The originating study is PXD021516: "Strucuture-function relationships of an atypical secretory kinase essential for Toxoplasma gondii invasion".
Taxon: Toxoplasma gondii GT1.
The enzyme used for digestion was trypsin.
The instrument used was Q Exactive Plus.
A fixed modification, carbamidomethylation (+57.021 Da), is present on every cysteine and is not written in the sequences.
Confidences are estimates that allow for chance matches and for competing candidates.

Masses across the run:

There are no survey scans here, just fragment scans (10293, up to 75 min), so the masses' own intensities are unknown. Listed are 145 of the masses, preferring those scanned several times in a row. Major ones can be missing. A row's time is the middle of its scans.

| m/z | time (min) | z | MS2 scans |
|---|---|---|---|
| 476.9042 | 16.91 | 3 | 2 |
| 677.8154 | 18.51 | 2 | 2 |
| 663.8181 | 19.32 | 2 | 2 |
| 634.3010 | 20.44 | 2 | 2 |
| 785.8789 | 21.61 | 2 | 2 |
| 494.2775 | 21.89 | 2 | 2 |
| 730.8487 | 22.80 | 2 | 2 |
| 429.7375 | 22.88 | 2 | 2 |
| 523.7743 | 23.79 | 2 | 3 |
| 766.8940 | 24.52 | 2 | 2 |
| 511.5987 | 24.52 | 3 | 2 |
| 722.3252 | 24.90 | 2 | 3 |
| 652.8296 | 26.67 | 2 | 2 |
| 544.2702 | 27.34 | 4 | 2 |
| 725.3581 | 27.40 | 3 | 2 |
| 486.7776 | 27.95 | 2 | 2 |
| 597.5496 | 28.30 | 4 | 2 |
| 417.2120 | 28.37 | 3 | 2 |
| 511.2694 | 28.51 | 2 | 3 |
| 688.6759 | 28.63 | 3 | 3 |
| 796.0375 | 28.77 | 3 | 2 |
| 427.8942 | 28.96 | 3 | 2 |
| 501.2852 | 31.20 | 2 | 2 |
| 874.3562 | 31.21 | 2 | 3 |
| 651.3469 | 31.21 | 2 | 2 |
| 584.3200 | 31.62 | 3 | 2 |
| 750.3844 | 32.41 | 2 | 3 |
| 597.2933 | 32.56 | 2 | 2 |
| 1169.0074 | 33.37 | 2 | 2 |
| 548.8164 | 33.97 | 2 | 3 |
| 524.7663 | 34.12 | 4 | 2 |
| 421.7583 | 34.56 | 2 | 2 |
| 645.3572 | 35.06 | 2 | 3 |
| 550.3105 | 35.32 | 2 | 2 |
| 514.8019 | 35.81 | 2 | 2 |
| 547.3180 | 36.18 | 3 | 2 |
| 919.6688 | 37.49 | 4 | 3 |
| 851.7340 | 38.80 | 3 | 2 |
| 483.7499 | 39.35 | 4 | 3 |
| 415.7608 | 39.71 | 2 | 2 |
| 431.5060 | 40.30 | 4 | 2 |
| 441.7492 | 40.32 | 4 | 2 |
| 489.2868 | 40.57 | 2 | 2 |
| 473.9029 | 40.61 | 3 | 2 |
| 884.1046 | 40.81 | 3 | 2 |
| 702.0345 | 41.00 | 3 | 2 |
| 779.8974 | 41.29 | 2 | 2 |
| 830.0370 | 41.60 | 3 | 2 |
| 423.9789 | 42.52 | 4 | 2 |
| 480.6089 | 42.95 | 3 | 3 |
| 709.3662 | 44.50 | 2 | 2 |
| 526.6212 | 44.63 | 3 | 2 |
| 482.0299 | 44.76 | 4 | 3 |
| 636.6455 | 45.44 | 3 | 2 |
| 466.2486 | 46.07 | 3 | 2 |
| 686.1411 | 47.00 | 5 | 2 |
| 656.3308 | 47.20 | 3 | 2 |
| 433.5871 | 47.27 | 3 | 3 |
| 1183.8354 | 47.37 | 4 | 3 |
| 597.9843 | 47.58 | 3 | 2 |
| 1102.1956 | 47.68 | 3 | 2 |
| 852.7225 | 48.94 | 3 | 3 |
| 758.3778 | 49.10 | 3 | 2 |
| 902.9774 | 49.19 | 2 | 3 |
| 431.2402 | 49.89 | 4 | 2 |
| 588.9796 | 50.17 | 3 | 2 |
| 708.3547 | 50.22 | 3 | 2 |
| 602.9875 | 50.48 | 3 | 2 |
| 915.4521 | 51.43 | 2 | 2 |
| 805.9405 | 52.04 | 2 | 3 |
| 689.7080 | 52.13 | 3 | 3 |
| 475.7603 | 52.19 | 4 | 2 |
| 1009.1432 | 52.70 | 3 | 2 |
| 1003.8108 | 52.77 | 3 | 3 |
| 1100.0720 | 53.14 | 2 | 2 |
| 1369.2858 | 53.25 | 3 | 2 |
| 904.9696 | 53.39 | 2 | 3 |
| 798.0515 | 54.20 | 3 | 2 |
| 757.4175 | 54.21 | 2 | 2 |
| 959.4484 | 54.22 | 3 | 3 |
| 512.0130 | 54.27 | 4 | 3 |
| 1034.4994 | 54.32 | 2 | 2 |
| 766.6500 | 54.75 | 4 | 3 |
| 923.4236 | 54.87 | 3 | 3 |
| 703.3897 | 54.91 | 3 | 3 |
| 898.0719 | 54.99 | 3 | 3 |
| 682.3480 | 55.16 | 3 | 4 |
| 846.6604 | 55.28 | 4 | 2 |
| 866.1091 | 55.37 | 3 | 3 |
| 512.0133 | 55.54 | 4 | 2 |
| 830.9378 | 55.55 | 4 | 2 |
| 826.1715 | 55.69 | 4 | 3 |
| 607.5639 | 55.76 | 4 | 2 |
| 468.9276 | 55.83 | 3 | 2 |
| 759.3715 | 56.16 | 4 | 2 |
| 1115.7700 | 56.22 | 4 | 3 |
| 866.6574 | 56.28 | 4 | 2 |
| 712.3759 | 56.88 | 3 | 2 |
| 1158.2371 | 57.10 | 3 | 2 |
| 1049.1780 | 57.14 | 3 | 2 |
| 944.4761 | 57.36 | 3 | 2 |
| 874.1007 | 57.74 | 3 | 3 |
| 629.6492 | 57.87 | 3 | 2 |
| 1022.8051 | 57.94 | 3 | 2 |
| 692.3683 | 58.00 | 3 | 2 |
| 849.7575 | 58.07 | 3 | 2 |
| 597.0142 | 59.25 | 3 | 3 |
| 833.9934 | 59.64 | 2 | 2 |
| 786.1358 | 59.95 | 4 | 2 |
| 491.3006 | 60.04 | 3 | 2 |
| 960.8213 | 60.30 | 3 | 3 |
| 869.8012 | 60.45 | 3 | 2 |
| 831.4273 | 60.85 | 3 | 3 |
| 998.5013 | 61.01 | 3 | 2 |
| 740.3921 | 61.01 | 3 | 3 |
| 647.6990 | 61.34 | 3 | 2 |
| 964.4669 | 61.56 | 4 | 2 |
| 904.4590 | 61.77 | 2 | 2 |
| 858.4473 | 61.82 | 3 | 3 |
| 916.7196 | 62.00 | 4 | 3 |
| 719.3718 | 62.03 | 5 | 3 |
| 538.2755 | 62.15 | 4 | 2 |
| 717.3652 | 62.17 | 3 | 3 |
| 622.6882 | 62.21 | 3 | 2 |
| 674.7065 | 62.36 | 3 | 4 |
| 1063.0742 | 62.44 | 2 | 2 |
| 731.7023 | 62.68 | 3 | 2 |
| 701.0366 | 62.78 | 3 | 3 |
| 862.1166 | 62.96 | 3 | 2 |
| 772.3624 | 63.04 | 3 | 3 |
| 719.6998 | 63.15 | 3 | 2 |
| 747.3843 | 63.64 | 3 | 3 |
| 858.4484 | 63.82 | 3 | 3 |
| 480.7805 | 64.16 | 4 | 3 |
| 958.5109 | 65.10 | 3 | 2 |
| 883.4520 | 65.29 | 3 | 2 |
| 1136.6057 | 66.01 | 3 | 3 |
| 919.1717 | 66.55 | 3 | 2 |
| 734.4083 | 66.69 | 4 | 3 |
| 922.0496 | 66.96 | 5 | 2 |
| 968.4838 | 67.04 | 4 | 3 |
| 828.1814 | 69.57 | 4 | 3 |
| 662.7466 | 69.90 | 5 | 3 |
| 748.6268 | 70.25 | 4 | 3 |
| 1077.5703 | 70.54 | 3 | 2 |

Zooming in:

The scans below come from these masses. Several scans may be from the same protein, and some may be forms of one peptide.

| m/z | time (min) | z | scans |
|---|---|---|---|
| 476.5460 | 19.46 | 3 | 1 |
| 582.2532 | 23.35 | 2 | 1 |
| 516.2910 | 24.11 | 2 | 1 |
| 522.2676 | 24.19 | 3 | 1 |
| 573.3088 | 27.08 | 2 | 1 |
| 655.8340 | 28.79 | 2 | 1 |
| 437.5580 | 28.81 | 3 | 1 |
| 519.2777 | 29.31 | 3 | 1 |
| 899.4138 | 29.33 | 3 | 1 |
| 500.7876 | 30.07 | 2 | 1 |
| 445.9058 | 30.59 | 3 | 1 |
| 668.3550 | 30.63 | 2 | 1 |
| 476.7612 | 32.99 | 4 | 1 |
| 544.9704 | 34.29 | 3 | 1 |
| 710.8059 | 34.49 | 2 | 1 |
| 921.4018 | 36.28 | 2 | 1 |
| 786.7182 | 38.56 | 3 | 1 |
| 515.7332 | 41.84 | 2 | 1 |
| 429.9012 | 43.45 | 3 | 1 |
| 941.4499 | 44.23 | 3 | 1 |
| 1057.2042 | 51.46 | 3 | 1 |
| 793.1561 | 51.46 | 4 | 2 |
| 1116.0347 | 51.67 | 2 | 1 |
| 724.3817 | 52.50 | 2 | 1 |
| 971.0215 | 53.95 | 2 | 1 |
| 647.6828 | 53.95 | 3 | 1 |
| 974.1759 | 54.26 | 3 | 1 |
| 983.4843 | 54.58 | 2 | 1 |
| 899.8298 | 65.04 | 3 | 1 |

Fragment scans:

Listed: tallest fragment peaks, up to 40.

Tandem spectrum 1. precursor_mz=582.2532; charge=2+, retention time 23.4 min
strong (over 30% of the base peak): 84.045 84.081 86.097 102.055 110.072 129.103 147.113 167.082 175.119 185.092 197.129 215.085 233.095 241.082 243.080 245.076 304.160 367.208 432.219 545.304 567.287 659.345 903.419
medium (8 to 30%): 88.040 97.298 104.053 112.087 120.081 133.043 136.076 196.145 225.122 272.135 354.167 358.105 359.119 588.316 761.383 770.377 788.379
Potential peptides: {"EMDENLQER": 0.99}
Peak annotations: 84.045 immonium E-H2O, 86.097 immonium L/I, 88.040 immonium D, 102.055 a1+, 104.053 immonium M, 112.087 immonium R-NH3, 175.119 y1+, 233.095 a2+, 243.080 b2-H2O+, 245.076 internal DE, 304.160 y2+, 358.105 b3-H2O+, 359.119 internal DEN, 432.219 y3+, 545.304 y4+, 659.345 y5+, 770.377 y6-H2O+, 788.379 y6+, 903.419 y7+

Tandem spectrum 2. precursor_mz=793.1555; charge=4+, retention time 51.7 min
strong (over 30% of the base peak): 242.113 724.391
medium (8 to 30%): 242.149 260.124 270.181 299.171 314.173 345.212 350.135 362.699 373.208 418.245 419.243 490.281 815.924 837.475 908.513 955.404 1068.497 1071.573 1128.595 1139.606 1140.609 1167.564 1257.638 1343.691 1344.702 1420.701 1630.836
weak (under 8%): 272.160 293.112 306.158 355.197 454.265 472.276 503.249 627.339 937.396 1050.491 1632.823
Potential peptides: {"TTGIVLDSGDGVSHTVPIYEGYALPHAIMR": 0.99}
Peak annotations: 242.113 b3-H2O+, 260.124 b3+, 270.181 internal GIV, 272.160 internal TGI, 293.112 internal YE, 306.158 y2+, 314.173 y5++, 345.212 a4+, 350.135 internal YEG, 355.197 b4-H2O+, 362.699 y6++, 373.208 b4+, 419.243 y3+, 454.265 b5-H2O+, 472.276 b5+, 490.281 y4+, 503.249 internal PIYE, 627.339 y5+, 724.391 y6+, 815.924 y14++, 837.475 y7+, 908.513 y8+, 1071.573 y9+, 1128.595 y10+, 1257.638 y11+, 1420.701 y12+, 1630.836 y14+

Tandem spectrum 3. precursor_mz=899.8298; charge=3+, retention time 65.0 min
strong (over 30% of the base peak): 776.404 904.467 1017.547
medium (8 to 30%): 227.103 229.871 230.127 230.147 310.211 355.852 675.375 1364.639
Potential peptides: {"TKAPLVLIAEDFGPEVLQTCIINR": 0.60, "another sequence or form": 0.40}
Peak annotations: 227.103 internal PE, 230.147 b2+, 310.211 internal PLV, 776.404 y6+, 904.467 y7+, 1017.547 y8+

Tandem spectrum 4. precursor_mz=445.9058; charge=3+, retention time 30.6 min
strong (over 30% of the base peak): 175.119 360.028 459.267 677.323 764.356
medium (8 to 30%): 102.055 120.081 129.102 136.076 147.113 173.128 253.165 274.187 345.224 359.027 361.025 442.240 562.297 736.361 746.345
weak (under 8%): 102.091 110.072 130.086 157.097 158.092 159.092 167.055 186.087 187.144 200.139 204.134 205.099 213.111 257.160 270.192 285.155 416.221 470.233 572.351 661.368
Potential peptides: {"LRYEDSINAVR": 0.99}
Peak annotations: 102.055 immonium E, 136.076 immonium Y, 158.092 y1-NH3+, 175.119 y1+, 186.087 internal NA, 253.165 b2-NH3+, 257.160 y2-NH3+, 270.192 b2+, 274.187 y2+, 285.155 internal NAV, 345.224 y3+, 442.240 y4-NH3+, 459.267 y4+, 562.297 b4+, 572.351 y5+, 677.323 b5+, 736.361 a6+, 746.345 b6-H2O+, 764.356 b6+

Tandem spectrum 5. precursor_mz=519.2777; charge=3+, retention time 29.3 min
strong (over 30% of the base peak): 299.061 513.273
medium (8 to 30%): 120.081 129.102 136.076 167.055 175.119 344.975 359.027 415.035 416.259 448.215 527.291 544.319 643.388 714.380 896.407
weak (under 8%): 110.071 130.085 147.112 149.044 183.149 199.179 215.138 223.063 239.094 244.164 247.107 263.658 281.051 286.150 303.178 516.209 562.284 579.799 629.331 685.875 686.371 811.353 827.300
Potential peptides: {"QGLVRDEDVQLQR": 0.99}
Peak annotations: 175.119 y1+, 286.150 y2-NH3+, 303.178 y2+, 416.259 y3+, 448.215 b8-H2O++, 513.273 p-H2O+++, 516.209 internal RDED, 527.291 y4-NH3+, 544.319 y4+, 579.799 y9++, 629.331 y10++, 643.388 y5+, 685.875 y11++, 686.371 y11++ M+1, 714.380 y12++, 896.407 b8-NH3+

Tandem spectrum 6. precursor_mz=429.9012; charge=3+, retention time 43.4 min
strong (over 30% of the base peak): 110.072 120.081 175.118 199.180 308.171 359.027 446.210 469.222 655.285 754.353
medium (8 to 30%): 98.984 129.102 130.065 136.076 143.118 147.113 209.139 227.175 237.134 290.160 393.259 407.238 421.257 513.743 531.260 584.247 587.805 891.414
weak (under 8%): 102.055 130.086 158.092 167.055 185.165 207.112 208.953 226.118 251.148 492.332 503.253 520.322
Potential peptides: {"ILGLHVADYMR": 0.99}
Peak annotations: 110.072 immonium H, 136.076 immonium Y, 158.092 y1-NH3+, 175.118 y1+, 199.180 a2+, 209.139 internal HV-CO, 227.175 b2+, 237.134 internal HV, 251.148 internal LH, 308.171 internal GLH, 407.238 internal GLHV, 421.257 internal LGLH, 446.210 y7++, 469.222 y3+, 531.260 y9++, 584.247 y4+, 587.805 y10++, 655.285 y5+, 754.353 y6+, 891.414 y7+

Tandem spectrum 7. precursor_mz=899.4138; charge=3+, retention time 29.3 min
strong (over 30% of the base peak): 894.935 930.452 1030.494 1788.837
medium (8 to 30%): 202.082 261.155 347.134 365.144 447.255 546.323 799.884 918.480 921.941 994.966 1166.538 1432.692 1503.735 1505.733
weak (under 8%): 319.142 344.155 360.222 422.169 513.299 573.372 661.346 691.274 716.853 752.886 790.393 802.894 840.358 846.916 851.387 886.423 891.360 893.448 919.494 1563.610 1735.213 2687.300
Potential peptides: {"NSYGSQAEAPSTAGEDNVKEDVSVNK": 0.99}
Peak annotations: 202.082 b2+, 261.155 y2+, 344.155 internal GSQA, 347.134 b3-H2O+, 360.222 y3+, 365.144 b3+, 422.169 b4+, 447.255 y4+, 546.323 y5+, 661.346 y6+, 691.274 b7-NH3+, 716.853 y13++, 790.393 y7+, 802.894 y15++, 886.423 y17-NH3++, 891.360 b9-NH3+, 894.935 y17++, 918.480 y8+, 921.941 y18-NH3++, 930.452 y18++, 994.966 y19++, 1030.494 y20++, 1166.538 y23++, 1432.692 y13+, 1503.735 y14+, 1788.837 y17+

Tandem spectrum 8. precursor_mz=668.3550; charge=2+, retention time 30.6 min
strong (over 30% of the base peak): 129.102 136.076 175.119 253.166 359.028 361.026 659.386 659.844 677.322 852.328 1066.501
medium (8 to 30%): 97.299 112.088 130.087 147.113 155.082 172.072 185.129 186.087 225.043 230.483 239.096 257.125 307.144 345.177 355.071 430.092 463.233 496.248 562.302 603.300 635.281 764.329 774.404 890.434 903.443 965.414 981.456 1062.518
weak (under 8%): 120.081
Same neutral mass as scan 4, at another charge and at about the same time. Recurring here: that scan's b4+, b5+ and y1+.
Potential peptides: {"LRYEDSINAVR": 0.99}
Peak annotations: 112.088 immonium R-NH3, 136.076 immonium Y, 175.119 y1+, 186.087 internal NA, 253.166 b2-NH3+, 496.248 b8++, 562.302 b4+, 603.300 y10-NH3++, 659.386 y6+, 659.844 p-NH3++, 677.322 b5+, 774.404 y7+, 903.443 y8+, 1062.518 b9+, 1066.501 y9+

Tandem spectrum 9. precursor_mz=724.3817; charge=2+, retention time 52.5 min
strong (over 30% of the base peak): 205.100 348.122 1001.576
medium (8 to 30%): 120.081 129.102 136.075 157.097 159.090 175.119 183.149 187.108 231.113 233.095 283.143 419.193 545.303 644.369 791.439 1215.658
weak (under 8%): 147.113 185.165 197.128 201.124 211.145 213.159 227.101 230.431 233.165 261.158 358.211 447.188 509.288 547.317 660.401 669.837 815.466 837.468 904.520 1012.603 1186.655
Potential peptides: {"TMDVPIFVGIAER": 0.99}
Peak annotations: 120.081 immonium F, 129.102 internal VG-CO, 157.097 internal VG, 175.119 y1+, 183.149 internal PI-CO, 197.128 internal VP, 205.100 a2+, 211.145 internal PI, 233.095 b2+, 233.165 internal IF-CO, 261.158 internal IF, 348.122 b3+, 358.211 internal PIF, 419.193 a4+, 447.188 b4+, 545.303 y5+, 644.369 y6+, 791.439 y7+, 904.520 y8+, 1001.576 y9+, 1215.658 y11+

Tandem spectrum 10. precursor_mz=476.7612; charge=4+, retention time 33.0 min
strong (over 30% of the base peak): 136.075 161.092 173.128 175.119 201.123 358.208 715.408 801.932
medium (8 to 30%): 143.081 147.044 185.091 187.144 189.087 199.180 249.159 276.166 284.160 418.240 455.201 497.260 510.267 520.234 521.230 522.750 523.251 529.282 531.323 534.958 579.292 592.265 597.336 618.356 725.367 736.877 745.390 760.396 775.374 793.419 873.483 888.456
Potential peptides: {"TSILTRPEYQPSIKDR": 0.99}
Peak annotations: 136.075 immonium Y, 161.092 a2+, 173.128 internal SI-CO, 175.119 y1+, 185.091 internal PS, 189.087 b2+, 201.123 internal SI, 284.160 b3-H2O+, 358.208 y6++, 418.240 y3+, 497.260 y12+++, 531.323 y4+, 534.958 y13+++, 618.356 y5+, 715.408 y6+, 736.877 y12-NH3++, 745.390 y12++, 793.419 y13-NH3++, 801.932 y13++

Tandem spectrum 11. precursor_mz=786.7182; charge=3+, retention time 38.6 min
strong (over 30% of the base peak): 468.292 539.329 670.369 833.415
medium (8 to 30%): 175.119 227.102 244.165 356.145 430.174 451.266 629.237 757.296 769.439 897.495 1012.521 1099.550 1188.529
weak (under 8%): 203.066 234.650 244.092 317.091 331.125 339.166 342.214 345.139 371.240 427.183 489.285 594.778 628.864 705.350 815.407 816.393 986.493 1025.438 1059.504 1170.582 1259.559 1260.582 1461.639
Potential peptides: {"KNVFSEGAPEEASDQVMAPPVR": 0.99}
Peak annotations: 175.119 y1+, 203.066 internal SD, 227.102 internal PE, 234.650 y4++, 244.092 internal DQ, 331.125 internal SDQ, 342.214 b3+, 345.139 internal SEGA, 356.145 internal PEE, 371.240 y3+, 427.183 internal APEE, 451.266 y4-NH3+, 468.292 y4+, 489.285 b4+, 539.329 y5+, 594.778 b11++, 629.237 internal PEEASD, 670.369 y6+, 705.350 b6+, 769.439 y7+, 815.407 b8-H2O+, 816.393 b8-NH3+, 833.415 b8+, 897.495 y8+, 1012.521 y9+, 1059.504 b10+, 1099.550 y10+, 1170.582 y11+, 1461.639 b14+

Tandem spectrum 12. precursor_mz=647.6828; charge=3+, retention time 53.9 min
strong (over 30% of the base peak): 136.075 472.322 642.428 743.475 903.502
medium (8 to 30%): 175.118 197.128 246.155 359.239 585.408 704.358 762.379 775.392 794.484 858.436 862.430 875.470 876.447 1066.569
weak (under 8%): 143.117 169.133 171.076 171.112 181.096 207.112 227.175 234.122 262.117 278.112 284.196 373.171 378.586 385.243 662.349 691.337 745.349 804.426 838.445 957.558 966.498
Potential peptides: {"IGLTNYAAAYCTGLLLAR": 0.99}
Peak annotations: 136.075 immonium Y, 143.117 a2+, 171.112 b2+, 175.118 y1+, 227.175 internal LL, 246.155 y2+, 278.112 internal NY, 284.196 b3+, 359.239 y3+, 385.243 b4+, 472.322 y4+, 585.408 y5+, 642.428 y6+, 662.349 b6+, 743.475 y7+, 804.426 b8+, 858.436 b9-NH3+, 903.502 y8+, 1066.569 y9+

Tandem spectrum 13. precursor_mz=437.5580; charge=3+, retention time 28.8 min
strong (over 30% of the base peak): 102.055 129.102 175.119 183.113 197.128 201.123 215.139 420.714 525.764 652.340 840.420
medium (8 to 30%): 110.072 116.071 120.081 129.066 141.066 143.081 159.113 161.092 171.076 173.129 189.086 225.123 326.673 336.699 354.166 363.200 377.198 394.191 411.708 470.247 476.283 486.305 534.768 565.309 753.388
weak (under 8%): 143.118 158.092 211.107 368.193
Potential peptides: {"ELEVSTSKFDR": 0.99}
Peak annotations: 102.055 a1+, 120.081 immonium F, 158.092 y1-NH3+, 161.092 internal ST-CO, 171.076 internal ST-H2O, 175.119 y1+, 189.086 internal ST, 215.139 a2+, 225.123 b2-H2O+, 326.673 y5++, 354.166 b3-H2O+, 363.200 internal SKF, 368.193 y6-H2O++, 377.198 y6++, 411.708 y7-H2O++, 420.714 y7++, 470.247 y8++, 525.764 y9-H2O++, 534.768 y9++, 565.309 y4+, 652.340 y5+, 753.388 y6+, 840.420 y7+

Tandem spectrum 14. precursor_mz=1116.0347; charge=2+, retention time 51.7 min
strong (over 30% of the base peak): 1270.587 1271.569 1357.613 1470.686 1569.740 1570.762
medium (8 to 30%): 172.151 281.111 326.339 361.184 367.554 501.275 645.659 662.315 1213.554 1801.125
Potential peptides: {"DLYGNVVLSGGTTMYEGIGER": 0.90}
Peak annotations: 361.184 y3+, 662.315 b6+, 1213.554 y11+, 1270.587 y12+, 1357.613 y13+, 1470.686 y14+, 1569.740 y15+

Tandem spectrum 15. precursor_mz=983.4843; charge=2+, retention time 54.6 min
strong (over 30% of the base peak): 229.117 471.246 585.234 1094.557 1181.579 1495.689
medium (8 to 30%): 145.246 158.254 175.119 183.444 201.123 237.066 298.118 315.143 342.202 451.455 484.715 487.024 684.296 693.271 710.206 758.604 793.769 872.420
Potential peptides: {"DIIEWQSPSILVCDYK": 0.90}
Peak annotations: 201.123 a2+, 229.117 b2+, 315.143 internal WQ, 342.202 b3+, 471.246 b4+, 585.234 y4+, 684.296 y5+, 872.420 b7+, 1094.557 y9+, 1181.579 y10+

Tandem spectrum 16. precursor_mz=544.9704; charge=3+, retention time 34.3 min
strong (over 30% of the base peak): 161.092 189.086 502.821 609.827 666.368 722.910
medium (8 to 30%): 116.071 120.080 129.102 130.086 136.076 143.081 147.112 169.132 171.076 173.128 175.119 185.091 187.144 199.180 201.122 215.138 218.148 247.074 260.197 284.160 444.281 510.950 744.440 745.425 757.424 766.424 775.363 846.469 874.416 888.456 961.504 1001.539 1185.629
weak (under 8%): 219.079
Relative to scan 10, the neutral mass is about 271.13 Da lighter. Recurring here: that scan's b2+. Moved by the same mass, divided by the ion's charge: that scan's y3+ to 147.112 (y1+ here), y4+ to 260.197 (y2+ here), y6+ to 444.281 (y4+ here), y12++ to 609.827 (y10++ here), y13++ to 666.368 (y11++ here).
Potential peptides: {"TSILTRPEYQPSIK": 0.99}
Peak annotations: 129.102 y1-H2O+, 130.086 y1-NH3+, 136.076 immonium Y, 147.112 y1+, 161.092 a2+, 171.076 b2-H2O+, 173.128 internal SI-CO, 185.091 internal PS, 187.144 internal LT-CO, 189.086 b2+, 201.122 internal SI, 215.138 internal LT, 260.197 y2+, 284.160 b3-H2O+, 444.281 y4+, 609.827 y10++, 666.368 y11++, 722.910 y12++, 757.424 y13-H2O++, 766.424 y13++, 961.504 y8+

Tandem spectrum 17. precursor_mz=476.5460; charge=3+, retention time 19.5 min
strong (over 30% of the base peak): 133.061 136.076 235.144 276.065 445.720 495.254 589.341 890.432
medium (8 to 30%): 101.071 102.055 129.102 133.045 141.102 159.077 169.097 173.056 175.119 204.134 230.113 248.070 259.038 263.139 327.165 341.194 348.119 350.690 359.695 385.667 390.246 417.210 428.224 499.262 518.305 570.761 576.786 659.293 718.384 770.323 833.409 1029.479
Potential peptides: {"DCYVGDEAQSKR": 0.99}
Peak annotations: 101.071 immonium Q, 102.055 immonium E, 133.045 immonium C(cam), 136.076 immonium Y, 173.056 internal GD, 175.119 y1+, 235.144 internal YV-CO, 248.070 a2+, 263.139 internal YV, 276.065 b2+, 350.690 y6-H2O++, 359.695 y6++, 390.246 y3+, 417.210 y7++, 445.720 y8++, 495.254 y9++, 518.305 y4+, 576.786 y10++, 589.341 y5+, 718.384 y6+, 833.409 y7+, 890.432 y8+

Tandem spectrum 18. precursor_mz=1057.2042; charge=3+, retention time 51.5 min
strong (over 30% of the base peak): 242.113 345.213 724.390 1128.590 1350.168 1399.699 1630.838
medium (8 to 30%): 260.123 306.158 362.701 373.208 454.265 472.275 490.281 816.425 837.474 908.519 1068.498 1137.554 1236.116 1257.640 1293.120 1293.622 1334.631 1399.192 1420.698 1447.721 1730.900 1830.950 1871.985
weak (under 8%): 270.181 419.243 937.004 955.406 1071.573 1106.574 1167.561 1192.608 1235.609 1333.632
Same neutral mass as scan 2, at another charge and at about the same time. Shared peaks include scan 2's y6++, y7+, y8+, y9+, y10+, y11+, y12+ and y14+.
Potential peptides: {"TTGIVLDSGDGVSHTVPIYEGYALPHAIMR": 0.99}
Peak annotations: 242.113 b3-H2O+, 260.123 b3+, 270.181 internal GIV, 306.158 y2+, 345.213 a4+, 362.701 y6++, 373.208 b4+, 419.243 y3+, 454.265 b5-H2O+, 472.275 b5+, 490.281 y4+, 724.390 y6+, 837.474 y7+, 908.519 y8+, 1071.573 y9+, 1128.590 y10+, 1235.609 y23++, 1236.116 y23++ M+1, 1257.640 y11+, 1293.120 y24++, 1293.622 y24++ M+1, 1399.192 y26++, 1399.699 y26++ M+1, 1420.698 y12+, 1630.838 y14+, 1830.950 y16+

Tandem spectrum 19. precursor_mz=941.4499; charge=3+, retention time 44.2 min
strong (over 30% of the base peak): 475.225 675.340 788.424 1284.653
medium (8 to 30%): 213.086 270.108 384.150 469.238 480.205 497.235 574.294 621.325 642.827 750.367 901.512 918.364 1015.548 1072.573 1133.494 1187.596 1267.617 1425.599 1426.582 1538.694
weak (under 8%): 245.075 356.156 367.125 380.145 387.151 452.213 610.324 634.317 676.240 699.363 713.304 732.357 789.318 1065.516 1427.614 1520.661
Potential peptides: {"AAEDSSDIEKSYELPDGNIITVGNER": 0.99}
Peak annotations: 213.086 internal PD, 245.075 internal ED, 270.108 internal PDG, 380.145 internal SYE, 384.150 internal PDGN, 387.151 b4+, 475.225 y4+, 497.235 internal PDGNI, 574.294 y5+, 634.317 y12-NH3++, 642.827 y12++, 675.340 y6+, 676.240 b7+, 699.363 y13++, 713.304 b13++, 788.424 y7+, 789.318 b8+, 901.512 y8+, 918.364 b9+, 1015.548 y9+, 1072.573 y10+, 1133.494 b11+, 1187.596 y11+, 1267.617 y12-NH3+, 1284.653 y12+, 1425.599 b13+, 1520.661 b14-H2O+, 1538.694 b14+

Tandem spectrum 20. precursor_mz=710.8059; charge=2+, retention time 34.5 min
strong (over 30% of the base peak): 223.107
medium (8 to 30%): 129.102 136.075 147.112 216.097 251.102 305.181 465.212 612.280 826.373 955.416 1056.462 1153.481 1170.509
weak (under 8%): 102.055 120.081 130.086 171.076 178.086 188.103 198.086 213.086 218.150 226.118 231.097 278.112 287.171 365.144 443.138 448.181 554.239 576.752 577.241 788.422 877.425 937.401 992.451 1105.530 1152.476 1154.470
Potential peptides: {"SYNTEDVFCSAK": 0.99}
Peak annotations: 102.055 immonium E, 120.081 immonium F, 129.102 y1-H2O+, 130.086 y1-NH3+, 136.075 immonium Y, 147.112 y1+, 188.103 internal NT-CO, 198.086 internal NT-H2O, 213.086 internal TE-H2O, 216.097 internal NT, 218.150 y2+, 223.107 a2+, 231.097 internal TE, 251.102 b2+, 278.112 internal YN, 287.171 y3-H2O+, 305.181 y3+, 365.144 b3+, 448.181 b4-H2O+, 465.212 y4+, 576.752 y10-H2O++, 577.241 y10-NH3++, 612.280 y5+, 826.373 y7+, 937.401 y8-H2O+, 955.416 y8+, 1056.462 y9+, 1153.481 y10-NH3+, 1170.509 y10+

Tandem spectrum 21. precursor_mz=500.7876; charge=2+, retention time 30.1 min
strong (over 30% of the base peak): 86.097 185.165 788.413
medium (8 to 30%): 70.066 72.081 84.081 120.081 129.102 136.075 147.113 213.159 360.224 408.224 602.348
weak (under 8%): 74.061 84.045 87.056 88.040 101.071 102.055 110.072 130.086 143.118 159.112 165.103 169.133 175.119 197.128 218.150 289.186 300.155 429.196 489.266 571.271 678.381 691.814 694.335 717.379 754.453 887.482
Potential peptides: {"IVADIEAAAK": 0.99}
Peak annotations: 72.081 immonium V, 84.045 immonium E-H2O, 84.081 immonium K-NH3, 86.097 immonium L/I, 88.040 immonium D, 102.055 immonium E, 129.102 y1-H2O+, 130.086 y1-NH3+, 147.113 y1+, 185.165 a2+, 213.159 b2+, 218.150 y2+, 289.186 y3+, 300.155 internal ADI, 360.224 y4+, 429.196 internal ADIE, 489.266 y5+, 602.348 y6+, 717.379 y7+, 788.413 y8+, 887.482 y9+

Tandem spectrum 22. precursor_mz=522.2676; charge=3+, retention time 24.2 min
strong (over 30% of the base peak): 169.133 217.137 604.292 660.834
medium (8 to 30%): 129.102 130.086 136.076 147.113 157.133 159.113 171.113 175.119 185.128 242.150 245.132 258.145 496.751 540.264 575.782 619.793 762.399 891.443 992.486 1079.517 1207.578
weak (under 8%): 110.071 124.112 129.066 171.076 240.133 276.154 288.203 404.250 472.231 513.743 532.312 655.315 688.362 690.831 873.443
Potential peptides: {"IMIGASTETEQKEK": 0.99}
Peak annotations: 129.066 internal GA, 129.102 y1-H2O+, 130.086 y1-NH3+, 147.113 y1+, 171.113 internal IG, 217.137 a2+, 242.150 internal IGA, 245.132 b2+, 258.145 y2-H2O+, 276.154 y2+, 404.250 y3+, 496.751 y8++, 532.312 y4+, 540.264 y9++, 575.782 y10++, 604.292 y11++, 660.834 y12++, 762.399 y6+, 891.443 y7+, 992.486 y8+, 1079.517 y9+, 1207.578 y11+

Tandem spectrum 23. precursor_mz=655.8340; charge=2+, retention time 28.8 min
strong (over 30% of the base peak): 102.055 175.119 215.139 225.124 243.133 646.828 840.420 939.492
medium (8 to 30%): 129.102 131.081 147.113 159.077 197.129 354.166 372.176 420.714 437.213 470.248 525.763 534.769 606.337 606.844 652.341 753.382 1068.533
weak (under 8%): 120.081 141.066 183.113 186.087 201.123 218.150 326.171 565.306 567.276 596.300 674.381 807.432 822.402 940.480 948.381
Same neutral mass as scan 13, in a different charge state and at about the same time. Recurring here: scan 13's y1+, y4+, y5+, y6+, y7+, y7++, y8++ and y9++.
Potential peptides: {"ELEVSTSKFDR": 0.99}
Peak annotations: 102.055 a1+, 120.081 immonium F, 175.119 y1+, 215.139 a2+, 225.124 b2-H2O+, 243.133 b2+, 354.166 b3-H2O+, 372.176 b3+, 420.714 y7++, 437.213 y3+, 470.248 y8++, 525.763 y9-H2O++, 534.769 y9++, 565.306 y4+, 646.828 p-H2O++, 652.341 y5+, 753.382 y6+, 822.402 y7-H2O+, 840.420 y7+, 939.492 y8+, 1068.533 y9+

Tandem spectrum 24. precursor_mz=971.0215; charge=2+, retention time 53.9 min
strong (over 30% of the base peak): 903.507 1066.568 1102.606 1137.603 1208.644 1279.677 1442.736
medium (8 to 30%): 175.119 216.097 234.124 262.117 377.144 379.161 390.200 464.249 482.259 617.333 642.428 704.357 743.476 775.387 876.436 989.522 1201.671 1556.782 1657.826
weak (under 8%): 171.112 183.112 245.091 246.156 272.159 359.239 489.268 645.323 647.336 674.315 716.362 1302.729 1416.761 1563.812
Same neutral mass as scan 12, in a different charge state and at about the same time. Shared peaks include that scan's b2+, y1+, y2+, y3+, y6+, y7+, y8+ and y9+.
Potential peptides: {"IGLTNYAAAYCTGLLLAR": 0.99}
Peak annotations: 171.112 b2+, 175.119 y1+, 216.097 internal TN, 246.156 y2+, 272.159 internal GLT, 359.239 y3+, 379.161 internal TNY, 482.259 b5-NH3+, 642.428 y6+, 645.323 b6-NH3+, 716.362 b7-NH3+, 743.476 y7+, 903.507 y8+, 1066.568 y9+, 1137.603 y10+, 1208.644 y11+, 1279.677 y12+, 1442.736 y13+, 1556.782 y14+, 1657.826 y15+

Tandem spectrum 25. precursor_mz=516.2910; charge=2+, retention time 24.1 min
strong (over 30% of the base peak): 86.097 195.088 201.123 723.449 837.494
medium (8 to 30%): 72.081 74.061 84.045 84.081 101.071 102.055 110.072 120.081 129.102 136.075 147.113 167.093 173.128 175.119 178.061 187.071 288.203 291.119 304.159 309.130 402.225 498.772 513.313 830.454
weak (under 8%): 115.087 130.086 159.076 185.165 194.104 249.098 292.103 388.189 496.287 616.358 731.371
Potential peptides: {"GHNPIPLQR": 0.99}
Peak annotations: 84.045 immonium Q-NH3, 86.097 immonium L/I, 101.071 immonium Q, 110.072 immonium H, 167.093 a2+, 175.119 y1+, 195.088 b2+, 291.119 b3-H2O+, 292.103 b3-NH3+, 309.130 b3+, 496.287 y4-NH3+, 513.313 y4+, 723.449 y6+, 837.494 y7+

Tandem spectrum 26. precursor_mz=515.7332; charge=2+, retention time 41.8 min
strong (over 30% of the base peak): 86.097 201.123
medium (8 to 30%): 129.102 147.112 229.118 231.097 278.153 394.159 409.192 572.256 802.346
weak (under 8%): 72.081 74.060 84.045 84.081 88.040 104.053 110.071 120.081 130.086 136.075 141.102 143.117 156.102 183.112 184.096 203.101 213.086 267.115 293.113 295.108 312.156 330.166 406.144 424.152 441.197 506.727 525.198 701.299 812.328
Potential peptides: {"DLTEYMMK": 0.99}
Peak annotations: 74.060 immonium T, 84.045 immonium E-H2O, 84.081 immonium K-NH3, 86.097 immonium L/I, 88.040 a1+, 104.053 immonium M, 129.102 y1-H2O+, 130.086 y1-NH3+, 136.075 immonium Y, 147.112 y1+, 201.123 a2+, 203.101 internal TE-CO, 213.086 internal TE-H2O, 229.118 b2+, 231.097 internal TE, 267.115 internal YM-CO, 278.153 y2+, 293.113 internal EY, 295.108 internal YM, 312.156 b3-H2O+, 330.166 b3+, 394.159 internal TEY, 406.144 internal EYM-H2O, 409.192 y3+, 424.152 internal EYM, 441.197 b4-H2O+, 506.727 p-H2O++, 525.198 internal TEYM, 572.256 y4+, 701.299 y5+, 802.346 y6+

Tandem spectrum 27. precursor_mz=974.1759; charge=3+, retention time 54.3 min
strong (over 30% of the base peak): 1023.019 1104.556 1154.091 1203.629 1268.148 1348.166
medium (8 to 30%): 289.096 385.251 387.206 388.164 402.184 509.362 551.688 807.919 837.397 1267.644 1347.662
Potential peptides: {"IICQVVYSTIEGDRVLATAESTELPR": 0.90}
Peak annotations: 289.096 internal CQ, 385.251 y3+, 387.206 b3+, 388.164 internal CQV, 807.919 y15++, 1023.019 y19++, 1104.556 y20++, 1154.091 y21++, 1203.629 y22++, 1267.644 y23++, 1347.662 y24++, 1348.166 y24++ M+1

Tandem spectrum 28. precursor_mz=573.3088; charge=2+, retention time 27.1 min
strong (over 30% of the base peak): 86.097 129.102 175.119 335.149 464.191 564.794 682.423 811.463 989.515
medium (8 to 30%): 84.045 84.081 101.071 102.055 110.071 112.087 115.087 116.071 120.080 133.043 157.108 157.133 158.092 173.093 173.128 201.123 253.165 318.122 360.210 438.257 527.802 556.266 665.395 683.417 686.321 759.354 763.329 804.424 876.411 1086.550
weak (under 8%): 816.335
Potential peptides: {"RLILADECR": 0.99}
Peak annotations: 84.045 immonium E-H2O, 86.097 immonium L/I, 102.055 immonium E, 112.087 immonium R-NH3, 133.043 immonium C(cam), 157.108 y1-H2O+, 158.092 y1-NH3+, 175.119 y1+, 253.165 b2-NH3+, 318.122 y2-NH3+, 335.149 y2+, 464.191 y3+, 564.794 p-NH3++, 665.395 b6-NH3+, 682.423 b6+, 763.329 y6+, 811.463 b7+, 876.411 y7+, 989.515 y8+

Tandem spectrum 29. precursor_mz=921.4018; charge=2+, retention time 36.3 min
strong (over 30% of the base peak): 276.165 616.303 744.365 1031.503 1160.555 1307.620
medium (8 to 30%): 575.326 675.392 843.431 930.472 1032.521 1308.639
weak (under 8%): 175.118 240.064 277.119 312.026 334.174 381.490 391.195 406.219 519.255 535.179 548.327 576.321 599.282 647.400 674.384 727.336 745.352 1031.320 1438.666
Potential peptides: {"DSSGGMFETSVQPQDTR": 0.99}
Peak annotations: 175.118 y1+, 276.165 y2+, 277.119 internal FE, 391.195 y3+, 519.255 y4+, 535.179 b6+, 599.282 y5-NH3+, 616.303 y5+, 727.336 y6-NH3+, 744.365 y6+, 843.431 y7+, 930.472 y8+, 1031.503 y9+, 1160.555 y10+, 1307.620 y11+, 1438.666 y12+

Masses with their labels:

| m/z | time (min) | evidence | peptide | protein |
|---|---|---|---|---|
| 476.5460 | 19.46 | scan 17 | DCYVGDEAQSKR | ACT1 |
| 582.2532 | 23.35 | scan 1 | EMDENLQER | Immune mapped protein 2 N-terminal domain-containing protein (A0A125YVL0) |
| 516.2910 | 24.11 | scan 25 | GHNPIPLQR | Putative chaperonin cpn60 (S7W6R0) |
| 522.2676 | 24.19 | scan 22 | IMIGASTETEQKEK | Putative chaperonin cpn60 (S7W6R0) |
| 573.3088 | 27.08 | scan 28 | RLILADECR | Putative chaperonin cpn60 (S7W6R0) |
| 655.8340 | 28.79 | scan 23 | ELEVSTSKFDR | Putative chaperonin cpn60 (S7W6R0) |
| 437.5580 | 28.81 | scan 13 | ELEVSTSKFDR | Putative chaperonin cpn60 (S7W6R0) |
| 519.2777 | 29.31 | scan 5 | QGLVRDEDVQLQR | Uncharacterized protein (S7V1L8) |
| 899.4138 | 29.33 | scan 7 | NSYGSQAEAPSTAGEDNVKEDVSVNK | Uncharacterized protein (S7V1L8) |
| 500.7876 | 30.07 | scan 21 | IVADIEAAAK | Putative chaperonin cpn60 (S7W6R0) |
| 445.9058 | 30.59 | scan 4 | LRYEDSINAVR | Putative chaperonin cpn60 (S7W6R0) |
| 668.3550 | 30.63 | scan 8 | LRYEDSINAVR | Putative chaperonin cpn60 (S7W6R0) |
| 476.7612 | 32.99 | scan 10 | TSILTRPEYQPSIKDR | Putative chaperonin cpn60 (S7W6R0) |
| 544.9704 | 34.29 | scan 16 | TSILTRPEYQPSIK | Putative chaperonin cpn60 (S7W6R0) |
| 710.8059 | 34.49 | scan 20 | SYNTEDVFCSAK | Immune mapped protein 2 N-terminal domain-containing protein (A0A125YVL0) |
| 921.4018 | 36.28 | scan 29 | DSSGGMFETSVQPQDTR | Immune mapped protein 2 N-terminal domain-containing protein (A0A125YVL0) |
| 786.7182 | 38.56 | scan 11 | KNVFSEGAPEEASDQVMAPPVR | Immune mapped protein 2 N-terminal domain-containing protein (A0A125YVL0) |
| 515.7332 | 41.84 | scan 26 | DLTEYMMK | ACT1 |
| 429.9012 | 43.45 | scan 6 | ILGLHVADYMR | Ribosomal protein RPL5 (A0A125YYH7) |
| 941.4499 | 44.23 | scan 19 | AAEDSSDIEKSYELPDGNIITVGNER | ACT1 |
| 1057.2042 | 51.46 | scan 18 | TTGIVLDSGDGVSHTVPIYEGYALPHAIMR | ACT1 |
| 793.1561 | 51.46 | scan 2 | TTGIVLDSGDGVSHTVPIYEGYALPHAIMR | ACT1 |
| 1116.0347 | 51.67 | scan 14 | DLYGNVVLSGGTTMYEGIGER | ACT1 |
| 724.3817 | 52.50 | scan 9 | TMDVPIFVGIAER | Immune mapped protein 2 N-terminal domain-containing protein (A0A125YVL0) |
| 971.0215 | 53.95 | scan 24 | IGLTNYAAAYCTGLLLAR | Ribosomal protein RPL5 (A0A125YYH7) |
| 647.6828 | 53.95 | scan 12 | IGLTNYAAAYCTGLLLAR | Ribosomal protein RPL5 (A0A125YYH7) |
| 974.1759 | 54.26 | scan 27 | IICQVVYSTIEGDRVLATAESTELPR | Ribosomal protein RPL5 (A0A125YYH7) |
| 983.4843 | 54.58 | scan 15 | DIIEWQSPSILVCDYK | Putative chaperonin cpn60 (S7W6R0) |
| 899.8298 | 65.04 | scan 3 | TKAPLVLIAEDFGPEVLQTCIINR (uncertain) | Putative chaperonin cpn60 (S7W6R0), if the peptide is right |

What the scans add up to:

- Scans 1, 9, 11, 20 and 29: 5 peptides of Immune mapped protein 2 N-terminal domain-containing protein (TGGT1_253820, A0A125YVL0). These scans cover residues 7-54, 173-184 and 203-215 of its 226 residues.
- Scans 2, 14, 17, 18, 19 and 26: 5 peptides of Actin (ACT1, P53476). These scans cover residues 52-63, 149-178, 185-192, 230-255 and 293-313 of its 376 residues.
- Scans 4, 8, 10, 13, 15, 16, 21, 22, 23, 25 and 28: 9 peptides of Putative chaperonin cpn60 (TGGT1_240600, S7W6R0). These scans cover residues 98-106, 203-211, 304-319, 423-438, 445-455, 472-485, 487-497 and 524-533 of its 667 residues. Scan 3 may belong here too.
- Scans 5 and 7: 2 peptides of Uncharacterized protein (TGGT1_219170, S7V1L8). These scans cover residues 41-66 and 279-291 of its 305 residues.
- Scans 6, 12, 24 and 27: 3 peptides of Ribosomal protein RPL5 (TGGT1_320050, A0A125YYH7). These scans cover residues 60-85, 90-107 and 202-212 of its 310 residues.